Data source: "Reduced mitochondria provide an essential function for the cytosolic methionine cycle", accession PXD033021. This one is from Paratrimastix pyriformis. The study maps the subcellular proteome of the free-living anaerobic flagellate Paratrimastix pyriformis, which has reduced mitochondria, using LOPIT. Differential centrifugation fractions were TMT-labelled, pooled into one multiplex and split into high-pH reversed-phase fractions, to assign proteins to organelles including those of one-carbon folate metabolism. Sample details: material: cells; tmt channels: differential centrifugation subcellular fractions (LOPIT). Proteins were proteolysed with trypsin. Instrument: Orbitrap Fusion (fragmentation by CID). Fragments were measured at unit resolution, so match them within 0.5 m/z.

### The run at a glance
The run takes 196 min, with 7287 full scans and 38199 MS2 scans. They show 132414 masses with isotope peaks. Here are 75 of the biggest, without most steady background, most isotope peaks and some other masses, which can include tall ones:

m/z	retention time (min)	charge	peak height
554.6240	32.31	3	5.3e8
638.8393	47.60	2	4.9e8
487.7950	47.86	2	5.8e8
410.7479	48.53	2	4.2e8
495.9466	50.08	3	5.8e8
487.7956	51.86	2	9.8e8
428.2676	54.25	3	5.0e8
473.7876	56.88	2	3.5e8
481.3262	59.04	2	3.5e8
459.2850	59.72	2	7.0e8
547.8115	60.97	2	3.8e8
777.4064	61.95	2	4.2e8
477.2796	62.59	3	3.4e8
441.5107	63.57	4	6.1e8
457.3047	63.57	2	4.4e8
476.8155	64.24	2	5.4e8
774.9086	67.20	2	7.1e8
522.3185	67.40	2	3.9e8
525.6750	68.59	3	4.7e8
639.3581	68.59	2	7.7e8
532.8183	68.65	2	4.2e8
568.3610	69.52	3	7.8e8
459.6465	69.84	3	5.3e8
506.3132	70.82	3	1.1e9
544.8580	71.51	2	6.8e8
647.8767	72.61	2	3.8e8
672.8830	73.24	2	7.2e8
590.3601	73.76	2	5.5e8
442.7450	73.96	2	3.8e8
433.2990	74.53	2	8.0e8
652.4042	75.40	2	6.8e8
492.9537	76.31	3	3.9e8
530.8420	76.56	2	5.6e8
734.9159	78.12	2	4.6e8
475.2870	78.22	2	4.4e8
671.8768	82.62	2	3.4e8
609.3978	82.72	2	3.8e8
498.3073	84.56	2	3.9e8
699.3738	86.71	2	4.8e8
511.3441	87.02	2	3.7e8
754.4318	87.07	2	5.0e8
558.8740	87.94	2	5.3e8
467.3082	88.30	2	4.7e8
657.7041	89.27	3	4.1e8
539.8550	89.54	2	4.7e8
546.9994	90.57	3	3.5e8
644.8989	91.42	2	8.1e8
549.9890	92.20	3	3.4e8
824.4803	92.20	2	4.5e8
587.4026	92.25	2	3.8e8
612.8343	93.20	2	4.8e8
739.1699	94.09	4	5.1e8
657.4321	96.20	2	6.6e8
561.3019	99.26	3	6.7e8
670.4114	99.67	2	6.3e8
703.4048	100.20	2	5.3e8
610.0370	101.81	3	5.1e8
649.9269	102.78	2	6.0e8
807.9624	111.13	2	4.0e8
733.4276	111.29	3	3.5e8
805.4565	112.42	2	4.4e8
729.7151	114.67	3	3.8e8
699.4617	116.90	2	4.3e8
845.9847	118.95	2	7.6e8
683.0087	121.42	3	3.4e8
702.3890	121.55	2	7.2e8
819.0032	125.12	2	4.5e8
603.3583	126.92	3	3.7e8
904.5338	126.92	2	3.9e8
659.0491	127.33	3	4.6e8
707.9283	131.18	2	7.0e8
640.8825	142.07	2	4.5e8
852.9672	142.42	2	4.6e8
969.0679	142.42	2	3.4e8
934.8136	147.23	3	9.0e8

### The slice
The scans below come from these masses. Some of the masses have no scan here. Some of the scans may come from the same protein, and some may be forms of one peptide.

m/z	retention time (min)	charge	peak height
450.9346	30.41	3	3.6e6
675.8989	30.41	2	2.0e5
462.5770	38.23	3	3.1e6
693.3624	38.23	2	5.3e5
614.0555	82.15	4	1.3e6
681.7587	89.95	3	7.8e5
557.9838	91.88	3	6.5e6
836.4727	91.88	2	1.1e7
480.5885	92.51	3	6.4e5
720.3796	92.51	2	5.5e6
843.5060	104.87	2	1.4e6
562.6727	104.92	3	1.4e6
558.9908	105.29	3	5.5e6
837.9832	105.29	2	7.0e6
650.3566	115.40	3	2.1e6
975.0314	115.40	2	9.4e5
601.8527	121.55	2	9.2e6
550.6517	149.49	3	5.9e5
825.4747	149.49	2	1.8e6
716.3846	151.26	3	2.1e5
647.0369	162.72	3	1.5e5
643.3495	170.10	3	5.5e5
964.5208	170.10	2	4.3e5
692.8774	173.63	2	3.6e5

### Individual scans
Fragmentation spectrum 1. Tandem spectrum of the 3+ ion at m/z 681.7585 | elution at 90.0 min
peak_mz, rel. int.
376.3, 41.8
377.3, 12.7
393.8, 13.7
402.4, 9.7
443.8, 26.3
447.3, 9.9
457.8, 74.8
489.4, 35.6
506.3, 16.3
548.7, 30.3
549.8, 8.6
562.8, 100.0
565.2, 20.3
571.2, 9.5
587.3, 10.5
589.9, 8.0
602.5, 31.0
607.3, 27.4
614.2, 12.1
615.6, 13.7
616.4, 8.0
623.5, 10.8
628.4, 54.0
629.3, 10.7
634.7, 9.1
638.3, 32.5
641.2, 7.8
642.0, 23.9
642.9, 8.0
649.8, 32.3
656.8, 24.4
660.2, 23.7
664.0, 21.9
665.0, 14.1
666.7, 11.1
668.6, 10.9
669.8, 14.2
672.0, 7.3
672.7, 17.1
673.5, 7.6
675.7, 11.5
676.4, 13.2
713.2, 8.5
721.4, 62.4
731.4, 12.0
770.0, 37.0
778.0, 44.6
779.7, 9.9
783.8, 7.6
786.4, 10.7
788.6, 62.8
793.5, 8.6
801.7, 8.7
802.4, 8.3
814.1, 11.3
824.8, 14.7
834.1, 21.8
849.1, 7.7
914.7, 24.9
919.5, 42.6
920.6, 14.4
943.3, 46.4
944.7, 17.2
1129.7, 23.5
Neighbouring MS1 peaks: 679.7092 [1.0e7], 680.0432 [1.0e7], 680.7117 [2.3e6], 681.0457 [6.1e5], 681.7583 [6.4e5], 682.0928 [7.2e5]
Match: (+229.16)-K(+229.16)AQQPIMGEILK(+229.16)
Est. probability: 0.99
From: Ion-transporting P-type ATPase (PAPYR_5948, A0ABQ8UIY2)
Fragment assignments: 376.3 [y(1)], 377.3 [y(1) iso1], 393.8 [b(3)^2], 457.8 [b(4)^2], 489.4 [y(2)], 562.8 [b(6)^2], 602.5 [y(3)], 628.4 [b(7)^2], 656.8 [b(8)^2], 721.4 [b(9)^2], 731.4 [y(4)], 778.0 [b(10)^2], 788.6 [y(5)], 914.7 [b(4)], 919.5 [y(6)], 920.6 [y(6) iso1], 1129.7 [y(8)]

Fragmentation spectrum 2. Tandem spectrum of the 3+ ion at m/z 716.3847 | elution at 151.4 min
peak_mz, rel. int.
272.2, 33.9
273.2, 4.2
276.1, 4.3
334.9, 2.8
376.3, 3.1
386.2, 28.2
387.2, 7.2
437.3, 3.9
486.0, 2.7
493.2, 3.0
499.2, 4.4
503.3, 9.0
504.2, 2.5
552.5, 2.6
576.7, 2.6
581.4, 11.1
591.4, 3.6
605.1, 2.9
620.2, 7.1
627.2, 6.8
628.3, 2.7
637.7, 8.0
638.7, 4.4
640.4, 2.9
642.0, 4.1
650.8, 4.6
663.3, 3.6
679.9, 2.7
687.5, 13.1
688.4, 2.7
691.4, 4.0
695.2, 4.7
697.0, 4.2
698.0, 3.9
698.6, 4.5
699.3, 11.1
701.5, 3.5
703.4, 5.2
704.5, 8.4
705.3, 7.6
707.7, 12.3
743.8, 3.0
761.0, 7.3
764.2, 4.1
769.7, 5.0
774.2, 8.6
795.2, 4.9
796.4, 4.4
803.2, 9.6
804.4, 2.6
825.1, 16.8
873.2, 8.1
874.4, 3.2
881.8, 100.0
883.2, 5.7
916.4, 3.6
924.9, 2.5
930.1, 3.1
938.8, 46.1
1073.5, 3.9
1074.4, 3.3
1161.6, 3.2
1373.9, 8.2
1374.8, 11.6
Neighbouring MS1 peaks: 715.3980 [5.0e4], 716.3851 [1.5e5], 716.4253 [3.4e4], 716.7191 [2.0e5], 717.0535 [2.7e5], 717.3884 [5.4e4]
Match: (+229.16)-FDVLVDNELVM(+15.99)QLNPR
Est. probability: 0.99
From: Neutral alpha-glucosidase AB (PAPYR_5226, A0ABQ8UL30)
Fragment assignments: 272.2 [y(2)], 386.2 [y(3)], 387.2 [y(3) iso1], 499.2 [y(4)], 581.4 [b(8)^2], 591.4 [b(3)], 627.2 [y(5)], 628.3 [y(5) iso1], 637.7 [b(9)^2], 687.5 [b(10)^2], 704.5 [b(4)], 761.0 [b(11)^2], 774.2 [y(6)], 803.2 [b(5)], 804.4 [b(5) iso1], 825.1 [b(12)^2], 873.2 [y(7)], 874.4 [y(7) iso1], 881.8 [b(13)^2], 938.8 [b(14)^2], 1161.6 [b(8)], 1373.9 [b(10)]

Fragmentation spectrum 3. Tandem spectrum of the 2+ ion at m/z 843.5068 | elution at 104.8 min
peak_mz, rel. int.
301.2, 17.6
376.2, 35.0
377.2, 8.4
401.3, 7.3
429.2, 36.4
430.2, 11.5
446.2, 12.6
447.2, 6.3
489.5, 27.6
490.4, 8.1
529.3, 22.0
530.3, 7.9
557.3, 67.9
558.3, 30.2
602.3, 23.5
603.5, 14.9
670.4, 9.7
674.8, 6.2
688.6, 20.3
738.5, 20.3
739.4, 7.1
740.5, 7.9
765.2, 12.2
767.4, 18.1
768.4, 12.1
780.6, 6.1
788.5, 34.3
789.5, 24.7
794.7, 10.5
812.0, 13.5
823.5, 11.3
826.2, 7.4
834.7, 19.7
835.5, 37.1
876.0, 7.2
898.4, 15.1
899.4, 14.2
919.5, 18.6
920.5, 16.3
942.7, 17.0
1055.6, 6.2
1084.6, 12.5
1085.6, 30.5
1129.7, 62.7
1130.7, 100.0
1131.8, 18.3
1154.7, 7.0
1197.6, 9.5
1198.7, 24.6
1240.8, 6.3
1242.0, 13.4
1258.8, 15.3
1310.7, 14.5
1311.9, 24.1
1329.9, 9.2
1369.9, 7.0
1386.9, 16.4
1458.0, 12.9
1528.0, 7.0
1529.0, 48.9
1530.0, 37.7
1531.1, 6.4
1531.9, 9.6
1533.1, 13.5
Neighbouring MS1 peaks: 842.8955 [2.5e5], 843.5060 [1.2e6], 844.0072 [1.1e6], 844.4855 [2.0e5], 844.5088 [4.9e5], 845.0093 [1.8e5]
Relative to scan 1, the neutral mass is about 357.25 Da lighter. The peaks in common include that scan's y(1), y(2), y(3), y(5), y(6) and y(8). Shifted by that mass: scan 1's b(4) to 557.3 (b(3) here).
Match: (+229.16)-AQQPIMGEILK(+229.16)
Est. probability: 0.99
From: Ion-transporting P-type ATPase (PAPYR_5948, A0ABQ8UIY2)
Fragment assignments: 301.2 [b(1)], 376.2 [y(1)], 377.2 [y(1) iso1], 401.3 [a(2)], 429.2 [b(2)], 430.2 [b(2) iso1], 489.5 [y(2)], 490.4 [y(2) iso1], 529.3 [a(3)], 557.3 [b(3)], 558.3 [b(3) iso1], 602.3 [y(3)], 767.4 [b(5)], 788.5 [y(5)], 834.7 [prec-H2O^2], 898.4 [b(6)], 919.5 [y(6)], 1084.6 [b(8)], 1129.7 [y(8)], 1197.6 [b(9)], 1240.8 [y(9)-NH3], 1310.7 [b(10)]

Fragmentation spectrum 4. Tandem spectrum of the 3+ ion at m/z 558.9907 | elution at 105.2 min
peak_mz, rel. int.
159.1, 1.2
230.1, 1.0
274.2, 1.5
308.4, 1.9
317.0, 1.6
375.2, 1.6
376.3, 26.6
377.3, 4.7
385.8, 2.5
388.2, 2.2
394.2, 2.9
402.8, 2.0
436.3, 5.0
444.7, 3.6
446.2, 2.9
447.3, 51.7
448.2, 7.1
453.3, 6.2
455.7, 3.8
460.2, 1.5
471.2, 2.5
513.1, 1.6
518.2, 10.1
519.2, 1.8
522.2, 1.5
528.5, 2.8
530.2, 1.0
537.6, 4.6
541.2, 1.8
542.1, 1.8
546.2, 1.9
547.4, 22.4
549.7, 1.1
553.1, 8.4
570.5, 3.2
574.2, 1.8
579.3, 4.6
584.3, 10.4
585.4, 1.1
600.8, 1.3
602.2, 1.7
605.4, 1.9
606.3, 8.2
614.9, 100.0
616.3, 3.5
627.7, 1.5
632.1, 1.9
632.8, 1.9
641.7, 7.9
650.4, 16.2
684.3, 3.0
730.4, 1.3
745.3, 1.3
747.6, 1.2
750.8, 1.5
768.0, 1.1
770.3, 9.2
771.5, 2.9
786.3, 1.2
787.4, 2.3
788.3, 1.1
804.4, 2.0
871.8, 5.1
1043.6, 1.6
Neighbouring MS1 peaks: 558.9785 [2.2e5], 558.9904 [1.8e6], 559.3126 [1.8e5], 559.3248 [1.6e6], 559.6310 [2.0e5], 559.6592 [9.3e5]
Match: (+229.16)-LGAIWTGDNAAK(+229.16)
Est. probability: 0.99
From: Neutral alpha-glucosidase AB (PAPYR_5226, A0ABQ8UL30)
Fragment assignments: 376.3 [y(1)], 377.3 [y(1) iso1], 402.8 [y(6)^2], 436.3 [b(6)^2], 447.3 [y(2)], 448.2 [y(2) iso1], 455.7 [b(7)-H2O^2], 471.2 [b(3)], 518.2 [y(3)], 519.2 [y(3) iso1], 553.1 [prec-H2O^3], 579.3 [b(9)^2], 584.3 [b(4)], 585.4 [b(4) iso1], 606.3 [b(10)-H2O^2 or b(10)-NH3^2], 614.9 [b(10)^2], 650.4 [b(11)^2], 770.3 [b(5)], 771.5 [b(5) iso1], 787.4 [y(6)-NH3], 788.3 [y(6)-NH3 iso1], 804.4 [y(6)]

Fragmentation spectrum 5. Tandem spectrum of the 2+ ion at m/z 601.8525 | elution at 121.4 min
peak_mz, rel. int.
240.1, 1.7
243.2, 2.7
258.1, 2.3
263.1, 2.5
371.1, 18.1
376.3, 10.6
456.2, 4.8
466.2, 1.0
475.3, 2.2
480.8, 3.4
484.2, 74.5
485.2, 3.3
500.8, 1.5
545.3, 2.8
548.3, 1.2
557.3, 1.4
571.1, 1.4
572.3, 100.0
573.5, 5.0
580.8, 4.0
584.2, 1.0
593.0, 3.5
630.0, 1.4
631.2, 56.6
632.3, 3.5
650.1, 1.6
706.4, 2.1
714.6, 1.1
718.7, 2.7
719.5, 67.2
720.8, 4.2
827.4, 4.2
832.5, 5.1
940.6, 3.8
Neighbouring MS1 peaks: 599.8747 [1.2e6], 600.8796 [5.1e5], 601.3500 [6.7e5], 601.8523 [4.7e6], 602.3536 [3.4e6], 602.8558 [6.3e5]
Match: (+42.01)-AEQIFPVK(+229.16)
Est. probability: 0.99
From: Molybdenum cofactor sulfurase (PAPYR_3385, A0ABQ8US68)
Fragment assignments: 243.2 [b(2)], 371.1 [b(3)], 376.3 [y(1)], 456.2 [a(4)], 475.3 [y(2)], 480.8 [y(6)^2], 484.2 [b(4)], 485.2 [b(4) iso1], 545.3 [y(7)^2], 572.3 [y(3)], 573.5 [y(3) iso1], 593.0 [prec-H2O^2], 631.2 [b(5)], 632.3 [b(5) iso1], 719.5 [y(4)], 827.4 [b(7)], 832.5 [y(5)]

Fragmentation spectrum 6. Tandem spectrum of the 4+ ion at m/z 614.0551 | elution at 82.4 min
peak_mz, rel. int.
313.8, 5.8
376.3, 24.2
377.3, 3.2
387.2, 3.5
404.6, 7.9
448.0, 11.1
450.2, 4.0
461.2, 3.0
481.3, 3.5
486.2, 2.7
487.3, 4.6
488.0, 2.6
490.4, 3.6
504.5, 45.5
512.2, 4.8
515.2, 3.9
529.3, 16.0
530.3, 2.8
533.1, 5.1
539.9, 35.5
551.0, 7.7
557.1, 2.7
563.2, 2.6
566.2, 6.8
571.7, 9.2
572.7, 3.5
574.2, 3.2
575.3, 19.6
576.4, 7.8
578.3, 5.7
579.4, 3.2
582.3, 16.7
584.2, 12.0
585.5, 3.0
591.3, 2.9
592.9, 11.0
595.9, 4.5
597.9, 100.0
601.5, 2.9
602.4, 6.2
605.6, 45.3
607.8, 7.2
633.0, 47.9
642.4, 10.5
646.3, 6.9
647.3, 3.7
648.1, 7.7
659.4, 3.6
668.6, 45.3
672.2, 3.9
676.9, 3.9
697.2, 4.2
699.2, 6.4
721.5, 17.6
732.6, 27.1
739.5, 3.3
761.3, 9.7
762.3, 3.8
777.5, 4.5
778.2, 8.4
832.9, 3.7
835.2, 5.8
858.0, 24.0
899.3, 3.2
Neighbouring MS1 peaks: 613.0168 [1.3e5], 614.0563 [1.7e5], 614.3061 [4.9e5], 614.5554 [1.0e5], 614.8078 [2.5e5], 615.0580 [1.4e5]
Match: (+229.16)-NGQPLC(+57.02)IFYGNHALHDPDR
Est. probability: 0.50
From: Molybdenum cofactor sulfurase (PAPYR_3385, A0ABQ8US68), if the peptide is right
Fragment assignments: 387.2 [y(3)], 529.3 [b(3)], 530.3 [b(3) iso1], 642.4 [y(16)^3], 721.5 [y(12)^2 or b(5)-H2O], 739.5 [b(5)], 778.2 [y(13)^2], 858.0 [y(14)^2]

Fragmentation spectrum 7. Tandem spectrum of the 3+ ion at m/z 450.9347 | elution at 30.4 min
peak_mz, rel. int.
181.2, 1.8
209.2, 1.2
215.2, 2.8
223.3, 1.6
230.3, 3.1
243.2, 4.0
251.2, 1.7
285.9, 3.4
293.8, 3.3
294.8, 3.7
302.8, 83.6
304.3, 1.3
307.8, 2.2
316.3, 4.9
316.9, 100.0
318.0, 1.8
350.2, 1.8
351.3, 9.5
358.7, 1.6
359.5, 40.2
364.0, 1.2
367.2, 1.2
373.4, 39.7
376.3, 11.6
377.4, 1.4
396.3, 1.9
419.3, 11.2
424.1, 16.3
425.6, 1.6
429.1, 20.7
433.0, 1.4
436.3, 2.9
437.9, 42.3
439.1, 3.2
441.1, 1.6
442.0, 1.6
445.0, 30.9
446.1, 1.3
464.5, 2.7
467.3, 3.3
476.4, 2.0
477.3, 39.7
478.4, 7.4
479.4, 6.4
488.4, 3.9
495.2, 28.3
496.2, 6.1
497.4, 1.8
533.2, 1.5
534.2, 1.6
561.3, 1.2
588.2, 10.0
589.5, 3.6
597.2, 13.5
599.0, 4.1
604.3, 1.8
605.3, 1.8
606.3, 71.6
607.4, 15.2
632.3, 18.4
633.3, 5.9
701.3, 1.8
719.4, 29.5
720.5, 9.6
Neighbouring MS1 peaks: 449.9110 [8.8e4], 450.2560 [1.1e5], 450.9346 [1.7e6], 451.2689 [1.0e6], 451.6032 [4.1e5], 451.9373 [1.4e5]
Match: (+229.16)-GHAHIETK(+229.16)
Est. probability: 0.99
From: Neutral alpha-glucosidase AB (PAPYR_5226, A0ABQ8UL30)
Fragment assignments: 316.9 [b(4)^2], 351.3 [y(4)-H2O^2], 373.4 [b(5)^2], 376.3 [y(1)], 377.4 [y(1) iso1], 424.1 [b(2)], 437.9 [b(6)^2], 445.0 [prec-H2O^3], 464.5 [y(6)^2], 467.3 [a(3)], 477.3 [y(2)], 478.4 [y(2) iso1], 488.4 [b(7)^2], 495.2 [b(3)], 496.2 [b(3) iso1], 588.2 [y(3)-H2O], 606.3 [y(3)], 607.4 [y(3) iso1], 632.3 [b(4)], 633.3 [b(4) iso1], 719.4 [y(4)], 720.5 [y(4) iso1]

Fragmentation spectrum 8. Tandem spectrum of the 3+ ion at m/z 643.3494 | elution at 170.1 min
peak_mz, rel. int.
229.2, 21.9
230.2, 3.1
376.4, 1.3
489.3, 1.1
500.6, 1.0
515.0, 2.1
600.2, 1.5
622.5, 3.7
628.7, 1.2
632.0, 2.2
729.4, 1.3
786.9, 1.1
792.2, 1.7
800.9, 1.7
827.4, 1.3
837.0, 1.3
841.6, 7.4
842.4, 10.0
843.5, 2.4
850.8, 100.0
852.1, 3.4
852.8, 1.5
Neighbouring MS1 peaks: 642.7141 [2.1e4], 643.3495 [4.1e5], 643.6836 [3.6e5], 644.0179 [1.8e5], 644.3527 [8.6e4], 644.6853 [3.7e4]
Match: (+229.16)-SILGEIWNTQDNVPL
Est. probability: 0.90
From: Neutral alpha-glucosidase AB (PAPYR_5226, A0ABQ8UL30)
Fragment assignments: 229.2 [y(2)], 515.0 [b(7)^2], 622.5 [b(9)^2], 841.6 [b(13)-H2O^2], 842.4 [b(6)], 843.5 [b(6) iso1], 850.8 [b(13)^2]

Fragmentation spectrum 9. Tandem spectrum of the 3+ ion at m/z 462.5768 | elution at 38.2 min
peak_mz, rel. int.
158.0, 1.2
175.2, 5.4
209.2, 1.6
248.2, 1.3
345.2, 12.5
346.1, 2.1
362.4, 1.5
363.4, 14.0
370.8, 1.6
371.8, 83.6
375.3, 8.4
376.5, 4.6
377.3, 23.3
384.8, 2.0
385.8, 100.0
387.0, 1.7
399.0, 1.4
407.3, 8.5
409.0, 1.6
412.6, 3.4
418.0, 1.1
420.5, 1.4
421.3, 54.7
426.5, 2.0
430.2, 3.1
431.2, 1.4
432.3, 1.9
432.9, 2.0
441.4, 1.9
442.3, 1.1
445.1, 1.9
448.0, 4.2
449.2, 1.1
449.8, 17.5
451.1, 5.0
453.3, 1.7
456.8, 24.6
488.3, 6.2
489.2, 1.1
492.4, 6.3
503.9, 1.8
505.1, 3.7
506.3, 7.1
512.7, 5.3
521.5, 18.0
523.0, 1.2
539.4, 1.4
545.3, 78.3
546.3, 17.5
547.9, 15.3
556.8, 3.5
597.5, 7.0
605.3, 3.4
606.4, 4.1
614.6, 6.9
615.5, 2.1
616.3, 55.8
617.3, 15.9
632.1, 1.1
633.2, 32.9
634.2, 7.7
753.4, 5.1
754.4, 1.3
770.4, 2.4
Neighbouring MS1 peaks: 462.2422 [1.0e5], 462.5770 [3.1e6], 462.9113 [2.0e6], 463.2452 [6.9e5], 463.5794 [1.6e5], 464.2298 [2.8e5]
Match: (+229.16)-DC(+57.02)QHAGITVR
Est. probability: 0.99
From: Ion-transporting P-type ATPase (PAPYR_5948, A0ABQ8UIY2)
Fragment assignments: 175.2 [y(1)], 345.2 [b(1)], 375.3 [y(3)], 377.3 [y(7)^2], 385.8 [b(4)^2], 421.3 [b(5)^2], 449.8 [b(6)^2], 456.8 [prec-H2O^3], 488.3 [y(4)], 489.2 [y(4) iso1], 505.1 [b(2)], 506.3 [b(7)^2], 521.5 [y(9)^2], 545.3 [y(5)], 546.3 [y(5) iso1], 547.9 [b(8)-H2O^2], 556.8 [b(8)^2], 605.3 [a(3)], 606.4 [b(9)^2], 616.3 [y(6)], 617.3 [y(6) iso1], 633.2 [b(3)], 634.2 [b(3) iso1], 770.4 [b(4)]

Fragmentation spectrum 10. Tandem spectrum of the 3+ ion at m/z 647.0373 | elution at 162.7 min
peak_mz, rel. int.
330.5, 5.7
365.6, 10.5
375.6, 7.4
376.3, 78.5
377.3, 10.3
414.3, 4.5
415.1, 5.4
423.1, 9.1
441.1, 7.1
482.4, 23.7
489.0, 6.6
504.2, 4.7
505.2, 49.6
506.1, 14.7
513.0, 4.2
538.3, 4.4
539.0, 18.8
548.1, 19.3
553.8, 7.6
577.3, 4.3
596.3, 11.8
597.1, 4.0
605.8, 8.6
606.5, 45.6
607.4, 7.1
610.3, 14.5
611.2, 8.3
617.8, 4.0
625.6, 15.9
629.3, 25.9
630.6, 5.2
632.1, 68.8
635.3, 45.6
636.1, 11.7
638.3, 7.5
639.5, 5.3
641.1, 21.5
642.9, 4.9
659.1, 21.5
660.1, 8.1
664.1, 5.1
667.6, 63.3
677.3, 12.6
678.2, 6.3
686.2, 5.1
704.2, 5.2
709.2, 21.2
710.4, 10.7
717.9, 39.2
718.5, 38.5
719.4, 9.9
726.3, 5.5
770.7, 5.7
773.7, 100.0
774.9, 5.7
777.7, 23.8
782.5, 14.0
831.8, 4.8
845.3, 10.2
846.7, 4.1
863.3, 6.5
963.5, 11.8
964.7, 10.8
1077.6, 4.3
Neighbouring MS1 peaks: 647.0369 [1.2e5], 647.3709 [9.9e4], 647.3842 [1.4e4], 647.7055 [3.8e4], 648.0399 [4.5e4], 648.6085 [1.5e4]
Match: (+229.16)-SFLSLWIDAATEK(+229.16)
Est. probability: 0.99
From: Ion-transporting P-type ATPase (PAPYR_5948, A0ABQ8UIY2)
Fragment assignments: 376.3 [y(1)], 377.3 [y(1) iso1], 482.4 [b(6)^2], 489.0 [y(7)^2], 505.2 [y(2)], 506.1 [y(2) iso1], 539.0 [b(7)^2], 577.3 [b(3)], 596.3 [b(8)^2], 606.5 [y(3)], 607.4 [y(3) iso1], 629.3 [y(9)-H2O^2], 632.1 [b(9)^2], 638.3 [y(9)^2], 641.1 [prec-H2O^3], 667.6 [b(10)^2], 677.3 [y(4)], 678.2 [y(4) iso1], 717.9 [b(11)^2], 773.7 [b(12)-H2O^2], 782.5 [b(12)^2], 963.5 [b(6)]

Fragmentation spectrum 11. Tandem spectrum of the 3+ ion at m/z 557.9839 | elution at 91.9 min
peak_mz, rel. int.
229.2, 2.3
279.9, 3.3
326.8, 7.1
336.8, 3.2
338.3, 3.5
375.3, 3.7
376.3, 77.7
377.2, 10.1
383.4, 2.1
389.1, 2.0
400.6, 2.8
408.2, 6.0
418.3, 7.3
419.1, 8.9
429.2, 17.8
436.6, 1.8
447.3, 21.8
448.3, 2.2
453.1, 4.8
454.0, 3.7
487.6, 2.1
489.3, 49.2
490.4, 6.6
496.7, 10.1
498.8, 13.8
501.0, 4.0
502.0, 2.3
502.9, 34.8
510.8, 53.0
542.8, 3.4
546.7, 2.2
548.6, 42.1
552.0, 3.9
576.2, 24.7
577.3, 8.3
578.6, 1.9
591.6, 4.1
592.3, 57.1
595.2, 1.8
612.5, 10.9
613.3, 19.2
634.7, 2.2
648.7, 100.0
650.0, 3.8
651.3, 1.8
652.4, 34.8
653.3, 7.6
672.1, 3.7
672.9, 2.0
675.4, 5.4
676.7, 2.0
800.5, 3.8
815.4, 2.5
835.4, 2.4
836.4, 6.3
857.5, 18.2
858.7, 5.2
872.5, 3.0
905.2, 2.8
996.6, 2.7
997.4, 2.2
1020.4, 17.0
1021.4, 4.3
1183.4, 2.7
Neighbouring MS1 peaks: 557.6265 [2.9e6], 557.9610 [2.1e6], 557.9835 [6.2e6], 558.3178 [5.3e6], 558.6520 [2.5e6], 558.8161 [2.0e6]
Match: (+229.16)-EALEQGYYIK(+229.16)
Est. probability: 0.99
From: Neutral alpha-glucosidase AB (PAPYR_5226, A0ABQ8UL30)
Fragment assignments: 326.8 [y(3)^2], 376.3 [y(1)], 377.2 [y(1) iso1], 400.6 [b(5)^2], 408.2 [y(4)^2], 429.2 [b(6)^2], 489.3 [y(2)], 490.4 [y(2) iso1], 501.0 [y(6)^2], 510.8 [b(7)^2], 592.3 [b(8)^2], 613.3 [y(8)-NH3^2 or y(8)-H2O^2], 648.7 [b(9)^2], 652.4 [y(3)], 653.3 [y(3) iso1], 800.5 [b(5)], 815.4 [y(4)], 857.5 [b(6)], 872.5 [y(5)], 1020.4 [b(7)], 1021.4 [b(7) iso1], 1183.4 [b(8)]

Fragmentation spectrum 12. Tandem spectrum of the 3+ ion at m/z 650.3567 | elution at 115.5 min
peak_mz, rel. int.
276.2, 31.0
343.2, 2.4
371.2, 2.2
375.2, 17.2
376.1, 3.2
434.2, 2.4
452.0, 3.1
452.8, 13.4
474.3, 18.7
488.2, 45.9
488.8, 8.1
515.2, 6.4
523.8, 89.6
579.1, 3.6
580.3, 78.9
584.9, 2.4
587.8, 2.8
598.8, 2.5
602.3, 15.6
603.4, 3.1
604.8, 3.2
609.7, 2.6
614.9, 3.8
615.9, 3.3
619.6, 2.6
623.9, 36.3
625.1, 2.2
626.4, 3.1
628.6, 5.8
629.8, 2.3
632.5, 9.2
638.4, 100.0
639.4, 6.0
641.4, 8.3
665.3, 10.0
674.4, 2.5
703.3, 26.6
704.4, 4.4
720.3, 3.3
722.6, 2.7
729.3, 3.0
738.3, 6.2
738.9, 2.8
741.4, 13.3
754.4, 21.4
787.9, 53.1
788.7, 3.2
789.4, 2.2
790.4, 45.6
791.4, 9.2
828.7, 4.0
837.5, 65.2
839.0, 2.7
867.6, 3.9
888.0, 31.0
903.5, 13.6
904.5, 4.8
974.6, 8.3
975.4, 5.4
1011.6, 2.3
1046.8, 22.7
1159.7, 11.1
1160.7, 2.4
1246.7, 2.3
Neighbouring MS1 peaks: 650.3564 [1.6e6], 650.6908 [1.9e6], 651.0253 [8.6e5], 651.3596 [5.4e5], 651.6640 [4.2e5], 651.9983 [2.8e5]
Match: (+229.16)-DAPLDYAAISTQVVTR
Est. probability: 0.99
From: Uncharacterized protein (PAPYR_2312, A0ABQ8UQ33)
Fragment assignments: 276.2 [y(2)], 375.2 [y(3)], 376.1 [y(3) iso1], 452.8 [y(8)^2 or b(6)^2], 474.3 [y(4)], 488.2 [y(9)^2], 523.8 [b(8)^2 or y(10)^2], 580.3 [b(9)^2], 602.3 [y(5)], 603.4 [y(5) iso1], 604.8 [y(11)^2], 614.9 [b(10)-H2O^2], 623.9 [b(10)^2], 626.4 [b(4)], 665.3 [b(11)-H2O^2], 674.4 [b(11)^2], 703.3 [y(6)], 704.4 [y(6) iso1], 741.4 [b(5)], 787.9 [b(13)^2], 790.4 [y(7)], 791.4 [y(7) iso1], 837.5 [b(14)^2], 888.0 [b(15)^2], 903.5 [y(8)], 974.6 [y(9)], 1159.7 [b(9)], 1160.7 [b(9) iso1], 1246.7 [b(10)]

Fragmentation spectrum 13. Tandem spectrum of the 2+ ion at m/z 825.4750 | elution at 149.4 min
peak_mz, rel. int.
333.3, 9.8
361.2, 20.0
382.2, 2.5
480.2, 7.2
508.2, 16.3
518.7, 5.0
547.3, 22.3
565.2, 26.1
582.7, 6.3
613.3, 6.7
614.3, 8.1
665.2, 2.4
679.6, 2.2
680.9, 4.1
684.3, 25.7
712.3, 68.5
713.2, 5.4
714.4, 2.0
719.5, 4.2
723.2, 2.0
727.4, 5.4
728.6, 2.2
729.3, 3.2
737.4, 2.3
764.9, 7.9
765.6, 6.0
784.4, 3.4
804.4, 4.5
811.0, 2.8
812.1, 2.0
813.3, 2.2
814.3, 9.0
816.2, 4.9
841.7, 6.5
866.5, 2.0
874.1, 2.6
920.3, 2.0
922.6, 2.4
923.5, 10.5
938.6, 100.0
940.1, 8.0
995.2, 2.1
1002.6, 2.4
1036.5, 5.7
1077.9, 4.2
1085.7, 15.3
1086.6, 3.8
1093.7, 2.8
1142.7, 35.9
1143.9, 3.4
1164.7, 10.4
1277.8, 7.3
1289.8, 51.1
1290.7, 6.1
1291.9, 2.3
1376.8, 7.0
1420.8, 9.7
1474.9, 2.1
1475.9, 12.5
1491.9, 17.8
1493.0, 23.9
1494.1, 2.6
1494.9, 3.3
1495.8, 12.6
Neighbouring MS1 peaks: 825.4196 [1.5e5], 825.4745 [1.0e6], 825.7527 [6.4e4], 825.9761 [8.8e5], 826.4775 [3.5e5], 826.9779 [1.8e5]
Match: (+229.16)-MFGFPGGLGALVVR
Est. probability: 0.99
From: Molybdenum cofactor sulfurase (PAPYR_3385, A0ABQ8US68)
Fragment assignments: 333.3 [a(1)], 361.2 [b(1)], 480.2 [a(2)], 508.2 [b(2)], 547.3 [b(3)-H2O], 565.2 [b(3)], 614.3 [y(6)], 684.3 [a(4)], 712.3 [b(4)], 713.2 [b(4) iso1], 727.4 [y(7)], 728.6 [y(7) iso1], 841.7 [y(9)], 866.5 [b(6)], 923.5 [b(7)], 938.6 [y(10)], 1036.5 [b(8)], 1085.7 [y(11)], 1086.6 [y(11) iso1], 1093.7 [b(9)], 1142.7 [y(12)], 1143.9 [y(12) iso1], 1164.7 [b(10)], 1277.8 [b(11)], 1289.8 [y(13)], 1290.7 [y(13) iso1], 1376.8 [b(12)], 1475.9 [b(13)]

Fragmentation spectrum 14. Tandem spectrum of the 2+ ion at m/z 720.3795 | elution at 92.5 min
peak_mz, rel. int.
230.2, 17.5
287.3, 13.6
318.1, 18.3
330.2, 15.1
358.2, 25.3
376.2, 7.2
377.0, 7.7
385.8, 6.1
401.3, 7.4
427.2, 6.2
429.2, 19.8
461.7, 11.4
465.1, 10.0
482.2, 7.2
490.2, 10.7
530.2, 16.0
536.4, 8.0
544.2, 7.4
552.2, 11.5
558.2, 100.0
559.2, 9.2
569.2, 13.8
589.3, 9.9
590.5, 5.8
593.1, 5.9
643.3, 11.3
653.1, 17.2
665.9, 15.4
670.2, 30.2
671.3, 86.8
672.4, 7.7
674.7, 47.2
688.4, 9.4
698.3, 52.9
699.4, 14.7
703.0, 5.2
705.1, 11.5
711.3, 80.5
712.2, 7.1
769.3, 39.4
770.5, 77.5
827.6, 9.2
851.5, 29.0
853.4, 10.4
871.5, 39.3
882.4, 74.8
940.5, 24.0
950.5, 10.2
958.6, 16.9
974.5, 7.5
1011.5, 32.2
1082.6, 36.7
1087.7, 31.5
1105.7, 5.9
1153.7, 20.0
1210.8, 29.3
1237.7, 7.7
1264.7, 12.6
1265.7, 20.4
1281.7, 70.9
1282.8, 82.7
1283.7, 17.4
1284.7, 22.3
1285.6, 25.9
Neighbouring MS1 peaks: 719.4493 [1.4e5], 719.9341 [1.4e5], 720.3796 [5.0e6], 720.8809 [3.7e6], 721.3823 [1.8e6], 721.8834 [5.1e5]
Match: (+229.16)-GAAEIVTSFC(+57.02)R
Est. probability: 0.99
From: Ion-transporting P-type ATPase (PAPYR_5948, A0ABQ8UIY2)
Fragment assignments: 287.3 [b(1)], 318.1 [y(2)-NH3], 330.2 [a(2)], 358.2 [b(2)], 376.2 [y(6)-H2O^2], 401.3 [a(3)], 429.2 [b(3)], 465.1 [y(3)-NH3], 482.2 [y(3)], 530.2 [a(4)], 552.2 [y(4)-NH3], 558.2 [b(4)], 559.2 [b(4) iso1], 569.2 [y(4)], 643.3 [a(5)], 670.2 [y(5)], 671.3 [b(5)], 672.4 [b(5) iso1], 711.3 [prec-H2O^2], 769.3 [y(6)], 770.5 [b(6)], 853.4 [b(7)-H2O], 871.5 [b(7)], 882.4 [y(7)], 940.5 [b(8)-H2O], 958.6 [b(8)], 1011.5 [y(8)], 1082.6 [y(9)], 1105.7 [b(9)], 1237.7 [a(10)], 1265.7 [b(10)]

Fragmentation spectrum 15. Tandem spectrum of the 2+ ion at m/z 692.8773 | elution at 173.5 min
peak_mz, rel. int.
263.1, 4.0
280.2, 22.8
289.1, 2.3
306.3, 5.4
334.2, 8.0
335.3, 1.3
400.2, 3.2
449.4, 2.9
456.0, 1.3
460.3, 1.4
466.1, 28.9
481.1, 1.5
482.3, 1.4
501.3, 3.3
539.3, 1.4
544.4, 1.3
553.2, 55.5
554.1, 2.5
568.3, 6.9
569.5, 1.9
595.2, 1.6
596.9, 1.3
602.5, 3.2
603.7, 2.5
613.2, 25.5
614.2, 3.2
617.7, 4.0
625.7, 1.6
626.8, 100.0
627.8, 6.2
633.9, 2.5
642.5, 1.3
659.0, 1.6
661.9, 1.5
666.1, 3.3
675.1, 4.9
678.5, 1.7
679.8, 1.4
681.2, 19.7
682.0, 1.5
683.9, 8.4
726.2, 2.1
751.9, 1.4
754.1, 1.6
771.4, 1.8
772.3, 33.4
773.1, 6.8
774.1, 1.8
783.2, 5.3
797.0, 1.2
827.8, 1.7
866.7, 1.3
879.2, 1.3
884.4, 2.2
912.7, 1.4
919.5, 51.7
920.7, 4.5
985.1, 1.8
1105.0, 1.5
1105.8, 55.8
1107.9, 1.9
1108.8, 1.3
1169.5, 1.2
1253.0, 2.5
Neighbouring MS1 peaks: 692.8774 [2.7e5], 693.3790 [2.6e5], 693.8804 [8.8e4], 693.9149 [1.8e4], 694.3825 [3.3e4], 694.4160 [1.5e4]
Match: (+229.16)-GLTTGLFWFN
Est. probability: 0.99
From: Neutral alpha-glucosidase AB (PAPYR_5226, A0ABQ8UL30)
Fragment assignments: 263.1 [y(2)-NH3], 280.2 [y(2)], 400.2 [b(2)], 466.1 [y(3)], 501.3 [b(3)], 602.5 [b(4)], 613.2 [y(4)], 614.2 [y(4) iso1], 683.9 [prec-H2O^2], 726.2 [y(5)], 772.3 [b(6)], 783.2 [y(6)], 884.4 [y(7)], 919.5 [b(7)], 920.7 [b(7) iso1], 1105.8 [b(8)]

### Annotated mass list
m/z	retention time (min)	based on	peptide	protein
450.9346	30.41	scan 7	(+229.16)-GHAHIETK(+229.16)	Neutral alpha-glucosidase AB (A0ABQ8UL30)
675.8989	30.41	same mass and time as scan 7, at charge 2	(+229.16)-GHAHIETK(+229.16)	Neutral alpha-glucosidase AB (A0ABQ8UL30)
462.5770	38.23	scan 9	(+229.16)-DC(+57.02)QHAGITVR	Ion-transporting P-type ATPase (A0ABQ8UIY2)
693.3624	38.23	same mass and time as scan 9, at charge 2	(+229.16)-DC(+57.02)QHAGITVR	Ion-transporting P-type ATPase (A0ABQ8UIY2)
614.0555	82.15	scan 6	(+229.16)-NGQPLC(+57.02)IFYGNHALHDPDR (only a guess)	Molybdenum cofactor sulfurase (A0ABQ8US68), if the peptide is right
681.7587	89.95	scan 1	(+229.16)-K(+229.16)AQQPIMGEILK(+229.16)	Ion-transporting P-type ATPase (A0ABQ8UIY2)
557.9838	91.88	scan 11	(+229.16)-EALEQGYYIK(+229.16)	Neutral alpha-glucosidase AB (A0ABQ8UL30)
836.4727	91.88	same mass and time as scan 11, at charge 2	(+229.16)-EALEQGYYIK(+229.16)	Neutral alpha-glucosidase AB (A0ABQ8UL30)
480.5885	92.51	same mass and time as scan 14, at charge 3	(+229.16)-GAAEIVTSFC(+57.02)R	Ion-transporting P-type ATPase (A0ABQ8UIY2)
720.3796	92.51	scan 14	(+229.16)-GAAEIVTSFC(+57.02)R	Ion-transporting P-type ATPase (A0ABQ8UIY2)
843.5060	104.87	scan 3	(+229.16)-AQQPIMGEILK(+229.16)	Ion-transporting P-type ATPase (A0ABQ8UIY2)
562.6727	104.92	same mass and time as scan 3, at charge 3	(+229.16)-AQQPIMGEILK(+229.16)	Ion-transporting P-type ATPase (A0ABQ8UIY2)
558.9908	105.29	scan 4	(+229.16)-LGAIWTGDNAAK(+229.16)	Neutral alpha-glucosidase AB (A0ABQ8UL30)
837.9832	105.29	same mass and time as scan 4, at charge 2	(+229.16)-LGAIWTGDNAAK(+229.16)	Neutral alpha-glucosidase AB (A0ABQ8UL30)
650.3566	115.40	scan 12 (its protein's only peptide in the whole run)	(+229.16)-DAPLDYAAISTQVVTR	Uncharacterized protein (A0ABQ8UQ33) (rests on one peptide)
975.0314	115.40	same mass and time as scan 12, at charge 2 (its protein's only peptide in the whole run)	(+229.16)-DAPLDYAAISTQVVTR	Uncharacterized protein (A0ABQ8UQ33) (rests on one peptide)
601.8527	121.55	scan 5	(+42.01)-AEQIFPVK(+229.16)	Molybdenum cofactor sulfurase (A0ABQ8US68)
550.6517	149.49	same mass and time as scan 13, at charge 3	(+229.16)-MFGFPGGLGALVVR	Molybdenum cofactor sulfurase (A0ABQ8US68)
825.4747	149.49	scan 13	(+229.16)-MFGFPGGLGALVVR	Molybdenum cofactor sulfurase (A0ABQ8US68)
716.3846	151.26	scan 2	(+229.16)-FDVLVDNELVM(+15.99)QLNPR	Neutral alpha-glucosidase AB (A0ABQ8UL30)
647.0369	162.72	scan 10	(+229.16)-SFLSLWIDAATEK(+229.16)	Ion-transporting P-type ATPase (A0ABQ8UIY2)
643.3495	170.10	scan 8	(+229.16)-SILGEIWNTQDNVPL	Neutral alpha-glucosidase AB (A0ABQ8UL30)
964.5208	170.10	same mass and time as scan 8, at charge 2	(+229.16)-SILGEIWNTQDNVPL	Neutral alpha-glucosidase AB (A0ABQ8UL30)
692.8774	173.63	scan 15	(+229.16)-GLTTGLFWFN	Neutral alpha-glucosidase AB (A0ABQ8UL30)

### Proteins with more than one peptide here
- Scans 1, 3, 9, 10 and 14: 5 peptides of Ion-transporting P-type ATPase (PAPYR_5948, A0ABQ8UIY2). These scans cover residues 100-112, 451-462, 589-599 and 733-742 of its 1211 residues.
- Scans 2, 4, 7, 8, 11 and 15: 6 peptides of Neutral alpha-glucosidase AB (PAPYR_5226, A0ABQ8UL30). These scans cover residues 62-76, 147-162, 241-250, 396-405, 595-606 and 659-666 of its 968 residues.
- Scans 5 and 13: 2 peptides of Molybdenum cofactor sulfurase (PAPYR_3385, A0ABQ8US68). These scans cover residues 2-9 and 319-332 of its 614 residues. Scan 6 may belong here too.